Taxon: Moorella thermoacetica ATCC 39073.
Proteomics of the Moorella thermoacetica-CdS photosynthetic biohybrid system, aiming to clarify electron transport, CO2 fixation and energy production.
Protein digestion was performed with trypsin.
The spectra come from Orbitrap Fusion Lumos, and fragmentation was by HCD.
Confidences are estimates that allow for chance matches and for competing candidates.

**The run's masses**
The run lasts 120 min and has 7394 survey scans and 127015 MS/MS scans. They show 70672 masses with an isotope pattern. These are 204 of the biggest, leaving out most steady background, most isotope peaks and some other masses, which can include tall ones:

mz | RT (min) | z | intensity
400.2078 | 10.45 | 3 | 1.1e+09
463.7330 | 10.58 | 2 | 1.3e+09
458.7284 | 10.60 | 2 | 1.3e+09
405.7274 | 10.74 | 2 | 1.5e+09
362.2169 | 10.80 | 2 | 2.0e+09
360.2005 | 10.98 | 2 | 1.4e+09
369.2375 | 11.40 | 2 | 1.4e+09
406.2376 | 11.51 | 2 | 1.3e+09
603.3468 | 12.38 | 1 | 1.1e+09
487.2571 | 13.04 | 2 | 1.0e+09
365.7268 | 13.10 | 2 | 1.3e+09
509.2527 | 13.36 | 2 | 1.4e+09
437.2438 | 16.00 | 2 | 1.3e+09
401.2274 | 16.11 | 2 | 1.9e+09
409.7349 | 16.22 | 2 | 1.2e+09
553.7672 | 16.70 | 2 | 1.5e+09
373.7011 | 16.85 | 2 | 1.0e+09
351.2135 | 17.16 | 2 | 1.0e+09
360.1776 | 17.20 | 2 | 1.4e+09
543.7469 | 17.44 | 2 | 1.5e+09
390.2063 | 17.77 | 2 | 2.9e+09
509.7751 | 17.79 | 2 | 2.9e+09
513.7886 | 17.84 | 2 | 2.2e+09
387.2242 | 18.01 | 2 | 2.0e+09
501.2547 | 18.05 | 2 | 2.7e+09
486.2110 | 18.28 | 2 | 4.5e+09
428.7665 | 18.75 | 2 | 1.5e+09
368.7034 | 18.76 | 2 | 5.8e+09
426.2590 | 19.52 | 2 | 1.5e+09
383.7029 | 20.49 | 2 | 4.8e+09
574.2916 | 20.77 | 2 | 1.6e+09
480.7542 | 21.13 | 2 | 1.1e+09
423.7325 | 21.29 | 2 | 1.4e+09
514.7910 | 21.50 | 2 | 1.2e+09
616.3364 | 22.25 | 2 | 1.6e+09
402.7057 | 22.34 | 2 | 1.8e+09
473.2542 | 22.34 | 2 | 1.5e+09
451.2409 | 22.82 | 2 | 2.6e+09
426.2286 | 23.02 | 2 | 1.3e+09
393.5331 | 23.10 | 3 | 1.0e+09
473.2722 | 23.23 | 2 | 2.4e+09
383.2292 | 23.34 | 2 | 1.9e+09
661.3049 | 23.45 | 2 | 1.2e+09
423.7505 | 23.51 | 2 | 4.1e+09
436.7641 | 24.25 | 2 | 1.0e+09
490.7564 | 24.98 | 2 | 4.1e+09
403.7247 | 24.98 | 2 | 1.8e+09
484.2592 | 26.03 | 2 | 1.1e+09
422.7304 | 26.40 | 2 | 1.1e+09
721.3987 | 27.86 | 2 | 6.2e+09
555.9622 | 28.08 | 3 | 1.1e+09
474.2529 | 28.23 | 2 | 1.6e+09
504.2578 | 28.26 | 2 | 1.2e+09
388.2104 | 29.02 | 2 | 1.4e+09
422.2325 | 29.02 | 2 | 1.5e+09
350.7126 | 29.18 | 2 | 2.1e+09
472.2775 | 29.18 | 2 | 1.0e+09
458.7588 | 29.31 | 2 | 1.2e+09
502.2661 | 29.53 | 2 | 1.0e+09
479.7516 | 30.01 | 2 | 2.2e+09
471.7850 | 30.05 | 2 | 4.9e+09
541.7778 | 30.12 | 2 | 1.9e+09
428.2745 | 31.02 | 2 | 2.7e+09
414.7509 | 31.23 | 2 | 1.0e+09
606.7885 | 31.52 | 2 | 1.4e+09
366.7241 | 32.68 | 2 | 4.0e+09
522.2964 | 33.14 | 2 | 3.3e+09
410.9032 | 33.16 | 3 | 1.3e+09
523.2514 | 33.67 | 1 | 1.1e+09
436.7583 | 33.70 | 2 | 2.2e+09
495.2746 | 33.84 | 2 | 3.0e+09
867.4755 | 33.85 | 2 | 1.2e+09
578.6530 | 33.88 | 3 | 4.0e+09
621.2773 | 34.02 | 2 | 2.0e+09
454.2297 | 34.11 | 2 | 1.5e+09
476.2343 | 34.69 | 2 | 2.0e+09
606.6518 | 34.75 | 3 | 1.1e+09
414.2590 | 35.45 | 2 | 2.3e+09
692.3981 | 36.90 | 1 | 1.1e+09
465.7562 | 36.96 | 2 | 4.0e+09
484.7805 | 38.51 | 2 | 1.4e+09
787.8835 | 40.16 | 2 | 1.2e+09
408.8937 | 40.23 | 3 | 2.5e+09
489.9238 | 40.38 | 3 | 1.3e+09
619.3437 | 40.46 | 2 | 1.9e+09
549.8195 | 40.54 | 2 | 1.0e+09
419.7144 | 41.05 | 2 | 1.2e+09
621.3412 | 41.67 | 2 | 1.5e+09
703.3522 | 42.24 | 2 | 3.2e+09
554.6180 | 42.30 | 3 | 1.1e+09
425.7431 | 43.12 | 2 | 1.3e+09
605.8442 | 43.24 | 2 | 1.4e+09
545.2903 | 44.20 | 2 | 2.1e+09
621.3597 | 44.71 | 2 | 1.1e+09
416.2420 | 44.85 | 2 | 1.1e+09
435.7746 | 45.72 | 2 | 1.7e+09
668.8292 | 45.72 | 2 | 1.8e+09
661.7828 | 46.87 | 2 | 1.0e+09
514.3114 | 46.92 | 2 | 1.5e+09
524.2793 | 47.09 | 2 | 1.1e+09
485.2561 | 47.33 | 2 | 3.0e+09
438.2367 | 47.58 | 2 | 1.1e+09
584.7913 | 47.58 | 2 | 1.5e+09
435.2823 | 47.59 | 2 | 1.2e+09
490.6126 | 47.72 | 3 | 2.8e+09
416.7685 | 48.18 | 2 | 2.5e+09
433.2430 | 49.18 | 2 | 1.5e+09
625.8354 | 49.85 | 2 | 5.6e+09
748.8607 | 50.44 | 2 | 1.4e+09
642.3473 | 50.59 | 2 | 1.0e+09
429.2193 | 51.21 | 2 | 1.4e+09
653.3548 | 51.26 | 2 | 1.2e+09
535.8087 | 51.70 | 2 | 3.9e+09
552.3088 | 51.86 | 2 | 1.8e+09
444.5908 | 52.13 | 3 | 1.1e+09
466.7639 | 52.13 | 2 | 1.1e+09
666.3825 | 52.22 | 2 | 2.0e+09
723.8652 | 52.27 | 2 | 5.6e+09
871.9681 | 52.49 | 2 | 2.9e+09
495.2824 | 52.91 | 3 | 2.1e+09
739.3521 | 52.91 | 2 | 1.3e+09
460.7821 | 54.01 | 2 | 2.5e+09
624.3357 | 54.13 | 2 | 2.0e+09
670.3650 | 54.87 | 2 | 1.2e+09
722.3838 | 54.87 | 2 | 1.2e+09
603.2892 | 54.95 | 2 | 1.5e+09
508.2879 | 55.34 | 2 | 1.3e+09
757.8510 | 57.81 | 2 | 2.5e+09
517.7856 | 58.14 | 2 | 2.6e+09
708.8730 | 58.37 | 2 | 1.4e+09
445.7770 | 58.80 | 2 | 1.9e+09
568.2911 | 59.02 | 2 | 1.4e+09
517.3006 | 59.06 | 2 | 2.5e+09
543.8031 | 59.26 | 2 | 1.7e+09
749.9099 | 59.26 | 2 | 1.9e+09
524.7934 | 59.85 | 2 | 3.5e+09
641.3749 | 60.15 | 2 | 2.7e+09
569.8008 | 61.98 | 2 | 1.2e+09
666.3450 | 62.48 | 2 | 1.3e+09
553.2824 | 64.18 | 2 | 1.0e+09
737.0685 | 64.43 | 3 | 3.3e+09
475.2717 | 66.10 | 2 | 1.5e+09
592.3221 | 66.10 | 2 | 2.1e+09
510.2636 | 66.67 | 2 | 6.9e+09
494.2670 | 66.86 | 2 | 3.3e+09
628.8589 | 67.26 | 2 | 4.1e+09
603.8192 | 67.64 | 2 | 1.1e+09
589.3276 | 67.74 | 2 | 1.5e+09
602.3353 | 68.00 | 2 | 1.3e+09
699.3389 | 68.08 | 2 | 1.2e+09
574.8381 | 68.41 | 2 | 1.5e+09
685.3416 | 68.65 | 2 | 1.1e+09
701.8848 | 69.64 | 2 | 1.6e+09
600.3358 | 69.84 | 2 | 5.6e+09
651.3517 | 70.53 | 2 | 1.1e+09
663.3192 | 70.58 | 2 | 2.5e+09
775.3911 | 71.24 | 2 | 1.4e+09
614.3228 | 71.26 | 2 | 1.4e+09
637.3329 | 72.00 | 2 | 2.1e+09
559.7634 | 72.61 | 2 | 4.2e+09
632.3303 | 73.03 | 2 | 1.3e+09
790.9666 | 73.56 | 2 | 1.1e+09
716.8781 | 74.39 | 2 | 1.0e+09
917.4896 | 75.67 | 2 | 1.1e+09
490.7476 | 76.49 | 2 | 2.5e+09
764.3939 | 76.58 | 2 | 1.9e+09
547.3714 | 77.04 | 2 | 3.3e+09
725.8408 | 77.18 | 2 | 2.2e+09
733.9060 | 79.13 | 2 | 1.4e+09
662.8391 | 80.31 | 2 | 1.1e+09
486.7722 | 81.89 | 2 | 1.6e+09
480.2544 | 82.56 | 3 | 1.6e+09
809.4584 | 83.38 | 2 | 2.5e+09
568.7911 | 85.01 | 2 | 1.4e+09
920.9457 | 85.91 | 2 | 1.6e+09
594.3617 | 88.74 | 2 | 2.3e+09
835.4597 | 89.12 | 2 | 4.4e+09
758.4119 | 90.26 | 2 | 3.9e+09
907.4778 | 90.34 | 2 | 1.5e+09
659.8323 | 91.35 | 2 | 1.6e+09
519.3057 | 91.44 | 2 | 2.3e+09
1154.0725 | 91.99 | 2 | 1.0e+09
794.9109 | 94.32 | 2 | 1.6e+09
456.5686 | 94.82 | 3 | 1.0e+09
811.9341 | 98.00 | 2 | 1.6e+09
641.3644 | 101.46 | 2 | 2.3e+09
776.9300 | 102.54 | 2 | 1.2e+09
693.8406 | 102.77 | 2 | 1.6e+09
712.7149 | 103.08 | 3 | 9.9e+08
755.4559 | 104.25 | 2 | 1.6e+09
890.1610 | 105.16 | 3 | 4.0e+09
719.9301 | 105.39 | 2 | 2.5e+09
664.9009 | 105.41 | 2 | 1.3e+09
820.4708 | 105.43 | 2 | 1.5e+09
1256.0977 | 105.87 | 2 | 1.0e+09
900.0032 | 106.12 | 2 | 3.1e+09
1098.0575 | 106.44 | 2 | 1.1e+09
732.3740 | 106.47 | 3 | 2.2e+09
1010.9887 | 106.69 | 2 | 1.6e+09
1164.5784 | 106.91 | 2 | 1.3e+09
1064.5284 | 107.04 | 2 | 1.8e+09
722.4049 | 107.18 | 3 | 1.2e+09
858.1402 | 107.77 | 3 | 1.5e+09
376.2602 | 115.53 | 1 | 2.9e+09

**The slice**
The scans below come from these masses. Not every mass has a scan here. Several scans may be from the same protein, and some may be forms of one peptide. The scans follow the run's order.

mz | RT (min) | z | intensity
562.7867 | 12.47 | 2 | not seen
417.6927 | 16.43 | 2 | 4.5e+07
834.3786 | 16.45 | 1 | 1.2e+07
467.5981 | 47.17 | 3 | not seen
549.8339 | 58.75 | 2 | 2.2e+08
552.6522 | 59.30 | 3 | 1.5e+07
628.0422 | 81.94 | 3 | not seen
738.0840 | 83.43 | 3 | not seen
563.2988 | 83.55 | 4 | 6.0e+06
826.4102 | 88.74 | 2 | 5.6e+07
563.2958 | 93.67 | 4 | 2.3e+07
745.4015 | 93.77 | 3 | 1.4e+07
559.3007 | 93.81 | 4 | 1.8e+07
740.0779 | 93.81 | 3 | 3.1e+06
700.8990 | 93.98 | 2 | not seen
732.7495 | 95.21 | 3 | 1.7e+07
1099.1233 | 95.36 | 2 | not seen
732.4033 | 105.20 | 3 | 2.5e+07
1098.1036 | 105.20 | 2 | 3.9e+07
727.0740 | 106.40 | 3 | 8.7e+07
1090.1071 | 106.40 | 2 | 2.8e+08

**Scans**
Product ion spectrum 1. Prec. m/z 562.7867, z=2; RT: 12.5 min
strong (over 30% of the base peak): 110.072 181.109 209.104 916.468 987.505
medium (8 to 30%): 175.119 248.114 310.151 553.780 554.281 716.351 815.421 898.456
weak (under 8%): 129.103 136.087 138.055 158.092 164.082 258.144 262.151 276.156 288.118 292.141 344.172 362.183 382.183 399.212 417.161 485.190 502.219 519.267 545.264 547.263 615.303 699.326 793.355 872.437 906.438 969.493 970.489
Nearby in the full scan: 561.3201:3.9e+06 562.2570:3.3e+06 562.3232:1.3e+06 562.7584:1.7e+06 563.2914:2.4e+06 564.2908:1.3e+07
Candidate peptides:
- HATVTICHSR, very high
Labelled peaks: 209.104 [b2] | 916.468 [y8] | 110.072 [imm. H] | 181.109 [a2] | 987.505 [y9] | 716.351 [y6] | 815.421 [y7] | 175.119 [y1] | 898.456 [y8-H2O] | 554.281 [precursor-H2O++ iso1] | 553.780 [precursor-H2O++] | 310.151 [b3] | 502.219 [y4] | 615.303 [y5] | 969.493 [y9-H2O] | 382.183 [y3-NH3] | 399.212 [y3] | 262.151 [y2] | 292.141 [b3-H2O] | 485.190 [y4-NH3] | 158.092 [y1-NH3] | 699.326 [y6-NH3]

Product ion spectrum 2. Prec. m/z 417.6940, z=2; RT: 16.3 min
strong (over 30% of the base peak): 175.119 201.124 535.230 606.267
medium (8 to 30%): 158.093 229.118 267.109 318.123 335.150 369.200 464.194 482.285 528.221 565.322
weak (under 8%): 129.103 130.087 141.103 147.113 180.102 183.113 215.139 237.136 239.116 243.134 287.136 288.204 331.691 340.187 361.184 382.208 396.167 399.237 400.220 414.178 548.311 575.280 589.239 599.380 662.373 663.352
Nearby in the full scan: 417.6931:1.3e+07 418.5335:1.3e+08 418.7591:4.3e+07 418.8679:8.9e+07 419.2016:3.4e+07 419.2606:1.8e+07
Candidate peptides:
- DLAAEC[+57.0215]R, very high
Labelled peaks: 201.124 [a2] | 606.267 [y5] | 175.119 [y1] | 535.230 [y4] | 335.150 [y2] | 229.118 [b2] | 464.194 [y3] | 158.093 [y1-NH3] | 318.123 [y2-NH3] | 589.239 [y5-NH3]
Apparently also in the isolation window: HEFNPM[+15.9949]LGHR [z=3] - 267.109 [b2] | 369.200 [y3] | 414.178 [b3] | 482.285 [y4] | 528.221 [b4]

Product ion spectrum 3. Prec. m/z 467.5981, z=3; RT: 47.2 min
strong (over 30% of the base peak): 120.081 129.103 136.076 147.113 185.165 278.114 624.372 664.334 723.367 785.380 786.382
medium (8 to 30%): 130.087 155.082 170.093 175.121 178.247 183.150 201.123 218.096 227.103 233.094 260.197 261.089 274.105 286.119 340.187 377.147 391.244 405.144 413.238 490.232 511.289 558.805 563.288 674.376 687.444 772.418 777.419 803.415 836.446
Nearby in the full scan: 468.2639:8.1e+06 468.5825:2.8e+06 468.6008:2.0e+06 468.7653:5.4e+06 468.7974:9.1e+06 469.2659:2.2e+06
Candidate peptides:
- VGKPELITGDMIK, very high
Labelled peaks: 664.334 [y6] | 129.103 [a2] | 624.372 [b6] | 147.113 [y1] | 563.288 [y5] | 340.187 [internal PEL] | 130.087 [y1-NH3] | 274.105 [internal TGD] | 260.197 [y2] | 777.419 [y7] | 405.144 [internal TGDM] | 558.805 [y10++] | 511.289 [b5]

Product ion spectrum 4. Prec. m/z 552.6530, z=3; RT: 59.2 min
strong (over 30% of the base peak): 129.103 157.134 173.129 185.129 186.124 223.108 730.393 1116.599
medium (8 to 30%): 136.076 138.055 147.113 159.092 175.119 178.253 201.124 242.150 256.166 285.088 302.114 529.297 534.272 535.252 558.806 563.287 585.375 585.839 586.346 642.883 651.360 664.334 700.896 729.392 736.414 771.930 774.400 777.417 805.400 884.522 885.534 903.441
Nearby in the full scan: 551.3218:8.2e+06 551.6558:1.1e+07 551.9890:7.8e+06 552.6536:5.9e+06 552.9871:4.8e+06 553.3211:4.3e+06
Compared with scan 3, the neutral mass is about 255.16 Da heavier. Recurring here: scan 3's y1, y5, y6, y7 and y10++.
Candidate peptides:
- IAAVGKPELITGDMIK, very high
Labelled peaks: 1116.599 [y10] | 129.103 [y1-H2O] | 185.129 [b2] | 157.134 [a2] | 664.334 [y6] | 736.414 [y14++] | 771.930 [y15++] | 242.150 [internal AAV] | 147.113 [y1] | 558.806 [y10++] | 777.417 [y7] | 651.360 [y12++] | 563.287 [y5] | 700.896 [y13++] | 256.166 [b3]

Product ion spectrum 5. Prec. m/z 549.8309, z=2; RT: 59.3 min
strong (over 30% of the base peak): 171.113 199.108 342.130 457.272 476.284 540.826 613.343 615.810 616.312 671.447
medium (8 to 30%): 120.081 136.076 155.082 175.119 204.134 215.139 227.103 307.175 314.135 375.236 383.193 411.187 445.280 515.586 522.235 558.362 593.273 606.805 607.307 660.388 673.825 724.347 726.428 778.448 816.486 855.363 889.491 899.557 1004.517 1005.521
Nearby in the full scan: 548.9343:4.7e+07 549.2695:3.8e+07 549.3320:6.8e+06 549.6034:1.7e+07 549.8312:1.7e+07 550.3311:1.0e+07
Candidate peptides:
- QADILIAAVGK, very high
Labelled peaks: 540.826 [precursor-H2O++] | 671.447 [y7] | 558.362 [y6] | 445.280 [y5] | 204.134 [y2] | 411.187 [b4-NH3] | 899.557 [y9] | 778.448 [b8-H2O]

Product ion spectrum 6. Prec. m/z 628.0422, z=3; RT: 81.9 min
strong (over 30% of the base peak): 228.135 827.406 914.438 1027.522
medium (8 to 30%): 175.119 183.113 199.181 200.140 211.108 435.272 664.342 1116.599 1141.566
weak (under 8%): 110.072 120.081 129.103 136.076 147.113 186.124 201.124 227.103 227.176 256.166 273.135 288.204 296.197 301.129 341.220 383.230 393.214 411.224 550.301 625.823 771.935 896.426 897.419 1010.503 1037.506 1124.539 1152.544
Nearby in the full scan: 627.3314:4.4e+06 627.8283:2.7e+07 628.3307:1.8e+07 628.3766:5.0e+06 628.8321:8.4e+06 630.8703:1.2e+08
Against scan 4, the neutral mass is about 226.17 Da heavier. The peaks in common include scan 4's y1, y6, y10 and y15++.
Candidate peptides:
- ILIAAVGKPELITGDMIK, moderate
Labelled peaks: 664.342 [y6] | 1116.599 [y10] | 199.181 [a2] | 227.176 [b2] | 129.103 [y1-H2O] | 147.113 [y1] | 771.935 [y15++]

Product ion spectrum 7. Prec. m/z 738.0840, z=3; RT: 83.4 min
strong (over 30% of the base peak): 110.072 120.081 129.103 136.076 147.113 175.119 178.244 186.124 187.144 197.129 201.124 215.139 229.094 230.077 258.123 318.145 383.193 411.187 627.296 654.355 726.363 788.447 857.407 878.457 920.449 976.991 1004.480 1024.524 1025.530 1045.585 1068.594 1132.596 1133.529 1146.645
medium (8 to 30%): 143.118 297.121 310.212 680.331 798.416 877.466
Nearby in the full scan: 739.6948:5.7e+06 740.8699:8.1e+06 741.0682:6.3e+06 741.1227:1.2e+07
Candidate peptides:
- QADILIAAVGKPELITGDM[+15.9949]IK, low
Labelled peaks: 1132.596 [y10] | 129.103 [y1-H2O] | 1068.594 [y10-CH4SO] | 411.187 [b4-NH3] | 147.113 [y1] | 680.331 [y6] | 297.121 [b3-H2O]
Apparently also in the isolation window: NNIEFMVTSYEK [z=2] - 229.094 [b2] | 627.296 [y5] | 726.363 [y6] | 857.407 [y7] | 1004.480 [y8]

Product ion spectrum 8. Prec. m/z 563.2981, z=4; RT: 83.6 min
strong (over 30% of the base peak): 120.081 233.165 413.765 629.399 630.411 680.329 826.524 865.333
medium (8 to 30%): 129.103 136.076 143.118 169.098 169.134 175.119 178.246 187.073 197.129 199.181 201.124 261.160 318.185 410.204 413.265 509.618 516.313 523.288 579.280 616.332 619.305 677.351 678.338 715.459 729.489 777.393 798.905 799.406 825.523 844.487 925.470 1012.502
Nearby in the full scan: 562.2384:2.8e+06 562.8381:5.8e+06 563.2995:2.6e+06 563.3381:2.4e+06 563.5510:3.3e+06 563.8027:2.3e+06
Candidate peptides:
- QADILIAAVGKPELITGDM[+15.9949]IK plus a calcium ion in place of two protons (+37.947 Da), site not determined, low
Labelled peaks: 680.329 [y6] | 799.406 [y15++ iso1] | 798.905 [y15++] | 523.288 [b5-H2O] | 616.332 [y6-CH4SO] | 129.103 [y1-H2O] | 579.280 [y5] | 678.338 [y12++] | 410.204 [b4-H2O]

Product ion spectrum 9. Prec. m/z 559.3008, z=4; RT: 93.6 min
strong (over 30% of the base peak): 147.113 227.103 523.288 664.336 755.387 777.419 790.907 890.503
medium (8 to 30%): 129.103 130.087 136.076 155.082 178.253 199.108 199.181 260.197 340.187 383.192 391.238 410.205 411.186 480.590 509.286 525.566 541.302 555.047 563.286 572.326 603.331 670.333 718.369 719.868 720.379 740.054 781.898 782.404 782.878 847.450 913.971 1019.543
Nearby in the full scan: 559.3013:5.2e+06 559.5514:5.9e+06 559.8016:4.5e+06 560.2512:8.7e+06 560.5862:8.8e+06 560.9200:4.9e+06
Relative to scan 4, the neutral mass is about 578.24 Da heavier. Shared peaks include scan 4's y1, y5, y6 and y7.
Candidate peptides:
- QADILIAAVGKPELITGDMIK with a calcium ion in place of two protons (+37.947 Da) (unlocalised), high
Labelled peaks: 664.336 [y6] | 790.907 [y15++] | 777.419 [y7] | 890.503 [y8] | 755.387 [y14++] | 523.288 [b5-H2O] | 147.113 [y1] | 563.286 [y5] | 555.047 [precursor-NH3++++] | 670.333 [y12++] | 129.103 [y1-H2O] | 130.087 [y1-NH3] | 847.450 [y16++] | 410.205 [b4-H2O] | 541.302 [b5] | 719.868 [y13++] | 782.404 [y15-H2O++ iso1] | 720.379 [b14-H2O++] | 391.238 [y3] | 781.898 [y15-H2O++] | 411.186 [b4-NH3] | 913.971 [b18-NH3++] | 260.197 [y2]

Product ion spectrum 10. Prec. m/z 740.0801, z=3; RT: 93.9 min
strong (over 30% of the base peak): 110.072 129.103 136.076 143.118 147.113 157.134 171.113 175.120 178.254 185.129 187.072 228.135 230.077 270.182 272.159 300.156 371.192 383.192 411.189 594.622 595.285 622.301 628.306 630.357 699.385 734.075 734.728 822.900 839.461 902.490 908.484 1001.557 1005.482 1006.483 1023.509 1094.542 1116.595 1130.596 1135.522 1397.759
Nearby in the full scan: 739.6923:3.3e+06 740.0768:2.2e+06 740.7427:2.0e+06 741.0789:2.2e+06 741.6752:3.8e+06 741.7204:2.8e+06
Candidate peptides:
- QADILIAAVGKPELITGDMIK + a sodium ion in place of a proton (+21.982 Da) (site open), low
Labelled peaks: 734.075 [precursor-H2O+++] | 1023.509 [y9-H2O] | 129.103 [y1-H2O] | 839.461 [y16++] | 1001.557 [y19-NH3++] | 147.113 [y1] | 411.189 [b4-NH3]

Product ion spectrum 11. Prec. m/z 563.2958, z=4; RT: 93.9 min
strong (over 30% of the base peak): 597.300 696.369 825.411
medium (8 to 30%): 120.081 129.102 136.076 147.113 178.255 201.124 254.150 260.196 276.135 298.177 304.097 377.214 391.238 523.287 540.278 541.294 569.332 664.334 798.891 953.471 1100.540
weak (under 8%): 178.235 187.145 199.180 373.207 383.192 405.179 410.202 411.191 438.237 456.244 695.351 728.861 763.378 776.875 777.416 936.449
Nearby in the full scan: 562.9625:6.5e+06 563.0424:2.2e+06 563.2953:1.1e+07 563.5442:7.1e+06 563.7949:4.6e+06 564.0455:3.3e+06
Candidate peptides:
- QADILIAAVGKP[+15.9949]ELITGDMIK with a calcium ion in place of two protons (+37.947 Da) (unlocalised), very low
- QADILIAAVGKPELITGDM[+15.9949]IK with a calcium ion in place of two protons (+37.947 Da) (unlocalised), very low
The doubt is over which residue is modified.
Labelled peaks for the leading candidate: 664.334 [y6] | 304.097 [internal GDM] | 391.238 [y3] | 798.891 [y15++] | 147.113 [y1] | 541.294 [b5] | 523.287 [b5-H2O] | 260.196 [y2] | 129.102 [y1-H2O] | 411.191 [b4-NH3] | 763.378 [y14++] | 777.416 [y7] | 410.202 [b4-H2O] | 728.861 [b14-NH3++]

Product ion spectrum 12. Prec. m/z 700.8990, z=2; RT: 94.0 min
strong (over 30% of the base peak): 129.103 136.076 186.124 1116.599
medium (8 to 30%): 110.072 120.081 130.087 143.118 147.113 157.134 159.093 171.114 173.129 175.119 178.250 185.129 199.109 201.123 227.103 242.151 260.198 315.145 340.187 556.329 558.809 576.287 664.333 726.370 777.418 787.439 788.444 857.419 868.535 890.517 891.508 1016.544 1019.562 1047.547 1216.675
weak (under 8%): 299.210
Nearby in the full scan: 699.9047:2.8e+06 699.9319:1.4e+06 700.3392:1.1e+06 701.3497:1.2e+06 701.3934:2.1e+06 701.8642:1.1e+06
The same neutral mass as scan 3, in a different charge state, but 47 min later. Shared peaks include scan 3's y1, y2, y6, y7 and y10++.
Candidate peptides:
- VGKPELITGDMIK, very high
Labelled peaks: 129.103 [a2] | 1116.599 [y10] | 340.187 [internal PEL] | 147.113 [y1] | 664.333 [y6] | 890.517 [y8] | 130.087 [y1-NH3] | 777.418 [y7] | 260.198 [y2] | 1019.562 [y9] | 558.809 [y10++]

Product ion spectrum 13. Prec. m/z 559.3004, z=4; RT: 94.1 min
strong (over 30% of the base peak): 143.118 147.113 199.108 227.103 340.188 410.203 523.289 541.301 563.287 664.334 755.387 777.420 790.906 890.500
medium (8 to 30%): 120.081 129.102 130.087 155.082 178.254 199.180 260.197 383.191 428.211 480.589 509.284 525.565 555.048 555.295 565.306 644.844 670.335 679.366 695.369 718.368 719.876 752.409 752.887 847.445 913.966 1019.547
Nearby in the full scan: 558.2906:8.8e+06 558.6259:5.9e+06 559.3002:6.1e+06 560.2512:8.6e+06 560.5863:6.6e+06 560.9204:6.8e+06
Same precursor as scan 9. Recurring here: that scan's y6, y7, y8, y12++, y13++, y14++, y15++ and y16++.
Candidate peptides:
- QADILIAAVGKPELITGDMIK, carrying a calcium ion in place of two protons (+37.947 Da) at an undetermined site, high
Labelled peaks: 664.334 [y6] | 790.906 [y15++] | 777.420 [y7] | 523.289 [b5-H2O] | 890.500 [y8] | 541.301 [b5] | 755.387 [y14++] | 147.113 [y1] | 410.203 [b4-H2O] | 563.287 [y5] | 555.048 [precursor-NH3++++] | 555.295 [precursor-NH3++++ iso1] | 847.445 [y16++] | 129.102 [y1-H2O] | 719.876 [y13++] | 670.335 [y12++] | 130.087 [y1-NH3] | 428.211 [b4] | 913.966 [b18-NH3++] | 260.197 [y2] | 565.306 [y16+++]

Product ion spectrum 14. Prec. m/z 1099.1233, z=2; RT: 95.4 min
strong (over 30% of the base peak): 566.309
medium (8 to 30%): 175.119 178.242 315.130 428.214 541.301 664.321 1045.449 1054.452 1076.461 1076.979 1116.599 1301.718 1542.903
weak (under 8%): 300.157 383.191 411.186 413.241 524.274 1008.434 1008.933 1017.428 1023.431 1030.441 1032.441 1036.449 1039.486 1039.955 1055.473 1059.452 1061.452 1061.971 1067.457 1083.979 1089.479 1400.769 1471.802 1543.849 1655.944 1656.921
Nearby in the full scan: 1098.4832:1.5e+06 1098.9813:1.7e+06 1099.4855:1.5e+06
Candidate peptides:
- QADILIAAVGKPELITGDMIK via the M+1 peak, high
Labelled peaks: 1116.599 [y10] | 428.214 [b4] | 1301.718 [y12] | 541.301 [b5] | 315.130 [b3] | 413.241 [internal ADIL] | 1471.802 [y14] | 411.186 [b4-NH3] | 1655.944 [y16] | 524.274 [b5-NH3] | 1400.769 [y13] | 300.157 [internal ADI]

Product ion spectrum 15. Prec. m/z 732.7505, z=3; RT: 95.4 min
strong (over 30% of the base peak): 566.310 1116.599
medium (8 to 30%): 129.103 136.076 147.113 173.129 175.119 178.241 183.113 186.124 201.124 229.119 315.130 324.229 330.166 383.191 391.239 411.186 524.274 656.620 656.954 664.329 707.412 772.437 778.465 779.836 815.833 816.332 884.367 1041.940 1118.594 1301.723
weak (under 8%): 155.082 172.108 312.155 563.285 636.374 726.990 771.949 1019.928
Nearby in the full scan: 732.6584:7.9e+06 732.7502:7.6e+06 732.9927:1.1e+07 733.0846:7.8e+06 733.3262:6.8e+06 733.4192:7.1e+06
Relative to scan 13, this peptide measures about 37.94 Da lighter. The peaks in common include scan 13's y1, y5 and y6.
Candidate peptides:
- QADILIAAVGKPELITGDMIK, high
Labelled peaks: 1116.599 [y10] | 129.103 [y1-H2O] | 664.329 [y6] | 411.186 [b4-NH3] | 315.130 [b3] | 524.274 [b5-NH3] | 1301.723 [y12] | 391.239 [y3] | 707.412 [b7-H2O] | 147.113 [y1] | 636.374 [b6-H2O] | 172.108 [a2] | 563.285 [y5]

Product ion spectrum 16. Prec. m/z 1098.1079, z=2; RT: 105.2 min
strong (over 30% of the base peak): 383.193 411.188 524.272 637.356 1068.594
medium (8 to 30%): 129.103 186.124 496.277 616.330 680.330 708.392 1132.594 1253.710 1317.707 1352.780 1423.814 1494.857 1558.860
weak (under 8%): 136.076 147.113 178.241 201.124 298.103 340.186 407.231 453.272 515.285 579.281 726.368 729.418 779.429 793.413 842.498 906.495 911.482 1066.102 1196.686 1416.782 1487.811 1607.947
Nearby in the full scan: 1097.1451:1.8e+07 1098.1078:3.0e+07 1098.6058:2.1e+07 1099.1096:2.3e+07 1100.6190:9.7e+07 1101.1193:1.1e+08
Candidate peptides:
- [-17.0265]-QADILIAAVGKPELITGDM[+15.9949]IK, very high
Labelled peaks: 411.188 [b4] | 524.272 [b5] | 383.193 [a4] | 637.356 [b6] | 1068.594 [y10-CH4SO] | 708.392 [b7] | 1132.594 [y10] | 1253.710 [y12-CH4SO] | 1317.707 [y12] | 1494.857 [y15-CH4SO] | 680.330 [y6] | 186.124 [internal GK] | 616.330 [y6-CH4SO] | 1423.814 [y14-CH4SO] | 1352.780 [y13-CH4SO] | 129.103 [y1-H2O] | 1558.860 [y15] | 496.277 [a5] | 340.186 [internal PEL] | 779.429 [b8] | 1487.811 [y14] | 1416.782 [y13] | 579.281 [y5] | 453.272 [internal PELI] | 729.418 [y7-CH4SO] | 407.231 [y3] | 1066.102 [precursor-CH4SO++] | 298.103 [b3] | 1196.686 [y11-CH4SO] | 842.498 [y8-CH4SO] | 515.285 [y5-CH4SO] | 906.495 [y8] | 147.113 [y1] | 1607.947 [y16-CH4SO] | 793.413 [y7]

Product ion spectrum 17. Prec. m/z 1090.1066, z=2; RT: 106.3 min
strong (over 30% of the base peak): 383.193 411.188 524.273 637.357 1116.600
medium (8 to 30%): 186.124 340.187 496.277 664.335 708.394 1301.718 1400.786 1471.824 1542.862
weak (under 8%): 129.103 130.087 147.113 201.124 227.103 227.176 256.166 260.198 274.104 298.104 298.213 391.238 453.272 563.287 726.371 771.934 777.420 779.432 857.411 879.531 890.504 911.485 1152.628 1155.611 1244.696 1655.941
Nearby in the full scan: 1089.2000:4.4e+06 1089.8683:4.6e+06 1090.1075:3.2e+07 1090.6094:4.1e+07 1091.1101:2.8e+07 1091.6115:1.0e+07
Against scan 16, the neutral mass is about 16.00 Da lighter. Recurring here: that scan's b3, b4, b5, b6, b7, b8 and y1. Moved by the same mass: scan 16's y3 to 391.238, y5 to 563.287, y6 to 664.335, y7 to 777.420, y8 to 890.504.
Candidate peptides:
- [-17.0265]-QADILIAAVGKPELITGDMIK, very high
Labelled peaks: 411.188 [b4] | 524.273 [b5] | 383.193 [a4] | 1116.600 [y10] | 637.357 [b6] | 708.394 [b7] | 1301.718 [y12] | 1542.862 [y15] | 664.335 [y6] | 1471.824 [y14] | 340.187 [internal PEL] | 1400.786 [y13] | 186.124 [internal GK] | 496.277 [a5] | 129.103 [y1-H2O] | 779.432 [b8] | 777.420 [y7] | 453.272 [internal PELI] | 563.287 [y5] | 890.504 [y8] | 147.113 [y1] | 391.238 [y3] | 260.198 [y2] | 1655.941 [y16] | 298.104 [b3] | 1244.696 [y11] | 227.103 [internal PE] | 256.166 [internal IAA] | 274.104 [internal TGD] | 298.213 [internal LIA] | 130.087 [y1-NH3] | 227.176 [internal IL] | 771.934 [y15++]

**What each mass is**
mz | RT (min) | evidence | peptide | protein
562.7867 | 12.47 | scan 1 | HATVTICHSR | folD
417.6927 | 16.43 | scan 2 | DLAAEC[+57.0215]R | folD
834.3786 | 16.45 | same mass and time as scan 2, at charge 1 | DLAAEC[+57.0215]R | folD
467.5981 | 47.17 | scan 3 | VGKPELITGDMIK | folD
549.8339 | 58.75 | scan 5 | QADILIAAVGK | folD
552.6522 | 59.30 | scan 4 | IAAVGKPELITGDMIK | folD
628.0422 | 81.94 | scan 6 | ILIAAVGKPELITGDMIK (uncertain) | folD, if the peptide is right
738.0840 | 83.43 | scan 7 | QADILIAAVGKPELITGDM[+15.9949]IK (uncertain) | folD, if the peptide is right
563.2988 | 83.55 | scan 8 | QADILIAAVGKPELITGDM[+15.9949]IK with a calcium ion in place of two protons (+37.947 Da) (unlocalised) (only a guess) | folD, if the peptide is right
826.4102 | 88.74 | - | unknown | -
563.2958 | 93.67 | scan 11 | QADILIAAVGKP[+15.9949]ELITGDMIK with a calcium ion in place of two protons (+37.947 Da) (unlocalised) (only a guess) | folD, if the peptide is right
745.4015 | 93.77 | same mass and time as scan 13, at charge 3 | QADILIAAVGKPELITGDMIK with a calcium ion in place of two protons (+37.947 Da); the site is not settled | folD
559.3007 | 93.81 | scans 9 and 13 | QADILIAAVGKPELITGDMIK, carrying a calcium ion in place of two protons (+37.947 Da) at an undetermined site | folD
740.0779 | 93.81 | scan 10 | QADILIAAVGKPELITGDMIK plus a sodium ion in place of a proton (+21.982 Da), site not determined (only a guess) | folD, if the peptide is right
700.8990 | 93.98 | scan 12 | VGKPELITGDMIK | folD
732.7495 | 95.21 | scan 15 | QADILIAAVGKPELITGDMIK | folD
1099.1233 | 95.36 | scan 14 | QADILIAAVGKPELITGDMIK via the M+1 peak | folD
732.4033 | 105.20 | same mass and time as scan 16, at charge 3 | [-17.0265]-QADILIAAVGKPELITGDM[+15.9949]IK | folD
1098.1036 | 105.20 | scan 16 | [-17.0265]-QADILIAAVGKPELITGDM[+15.9949]IK | folD
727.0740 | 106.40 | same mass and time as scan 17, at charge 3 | [-17.0265]-QADILIAAVGKPELITGDMIK | folD
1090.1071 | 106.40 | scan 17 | [-17.0265]-QADILIAAVGKPELITGDMIK | folD

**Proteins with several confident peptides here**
- Scans 1, 2, 3, 4, 5, 9, 12, 13, 14, 15, 16 and 17: 6 peptides of Bifunctional protein FolD (folD, Q2RIB4). These scans cover residues 182-191 and 194-221 of its 280 residues. Scans 6, 7, 8, 10 and 11 may belong here too.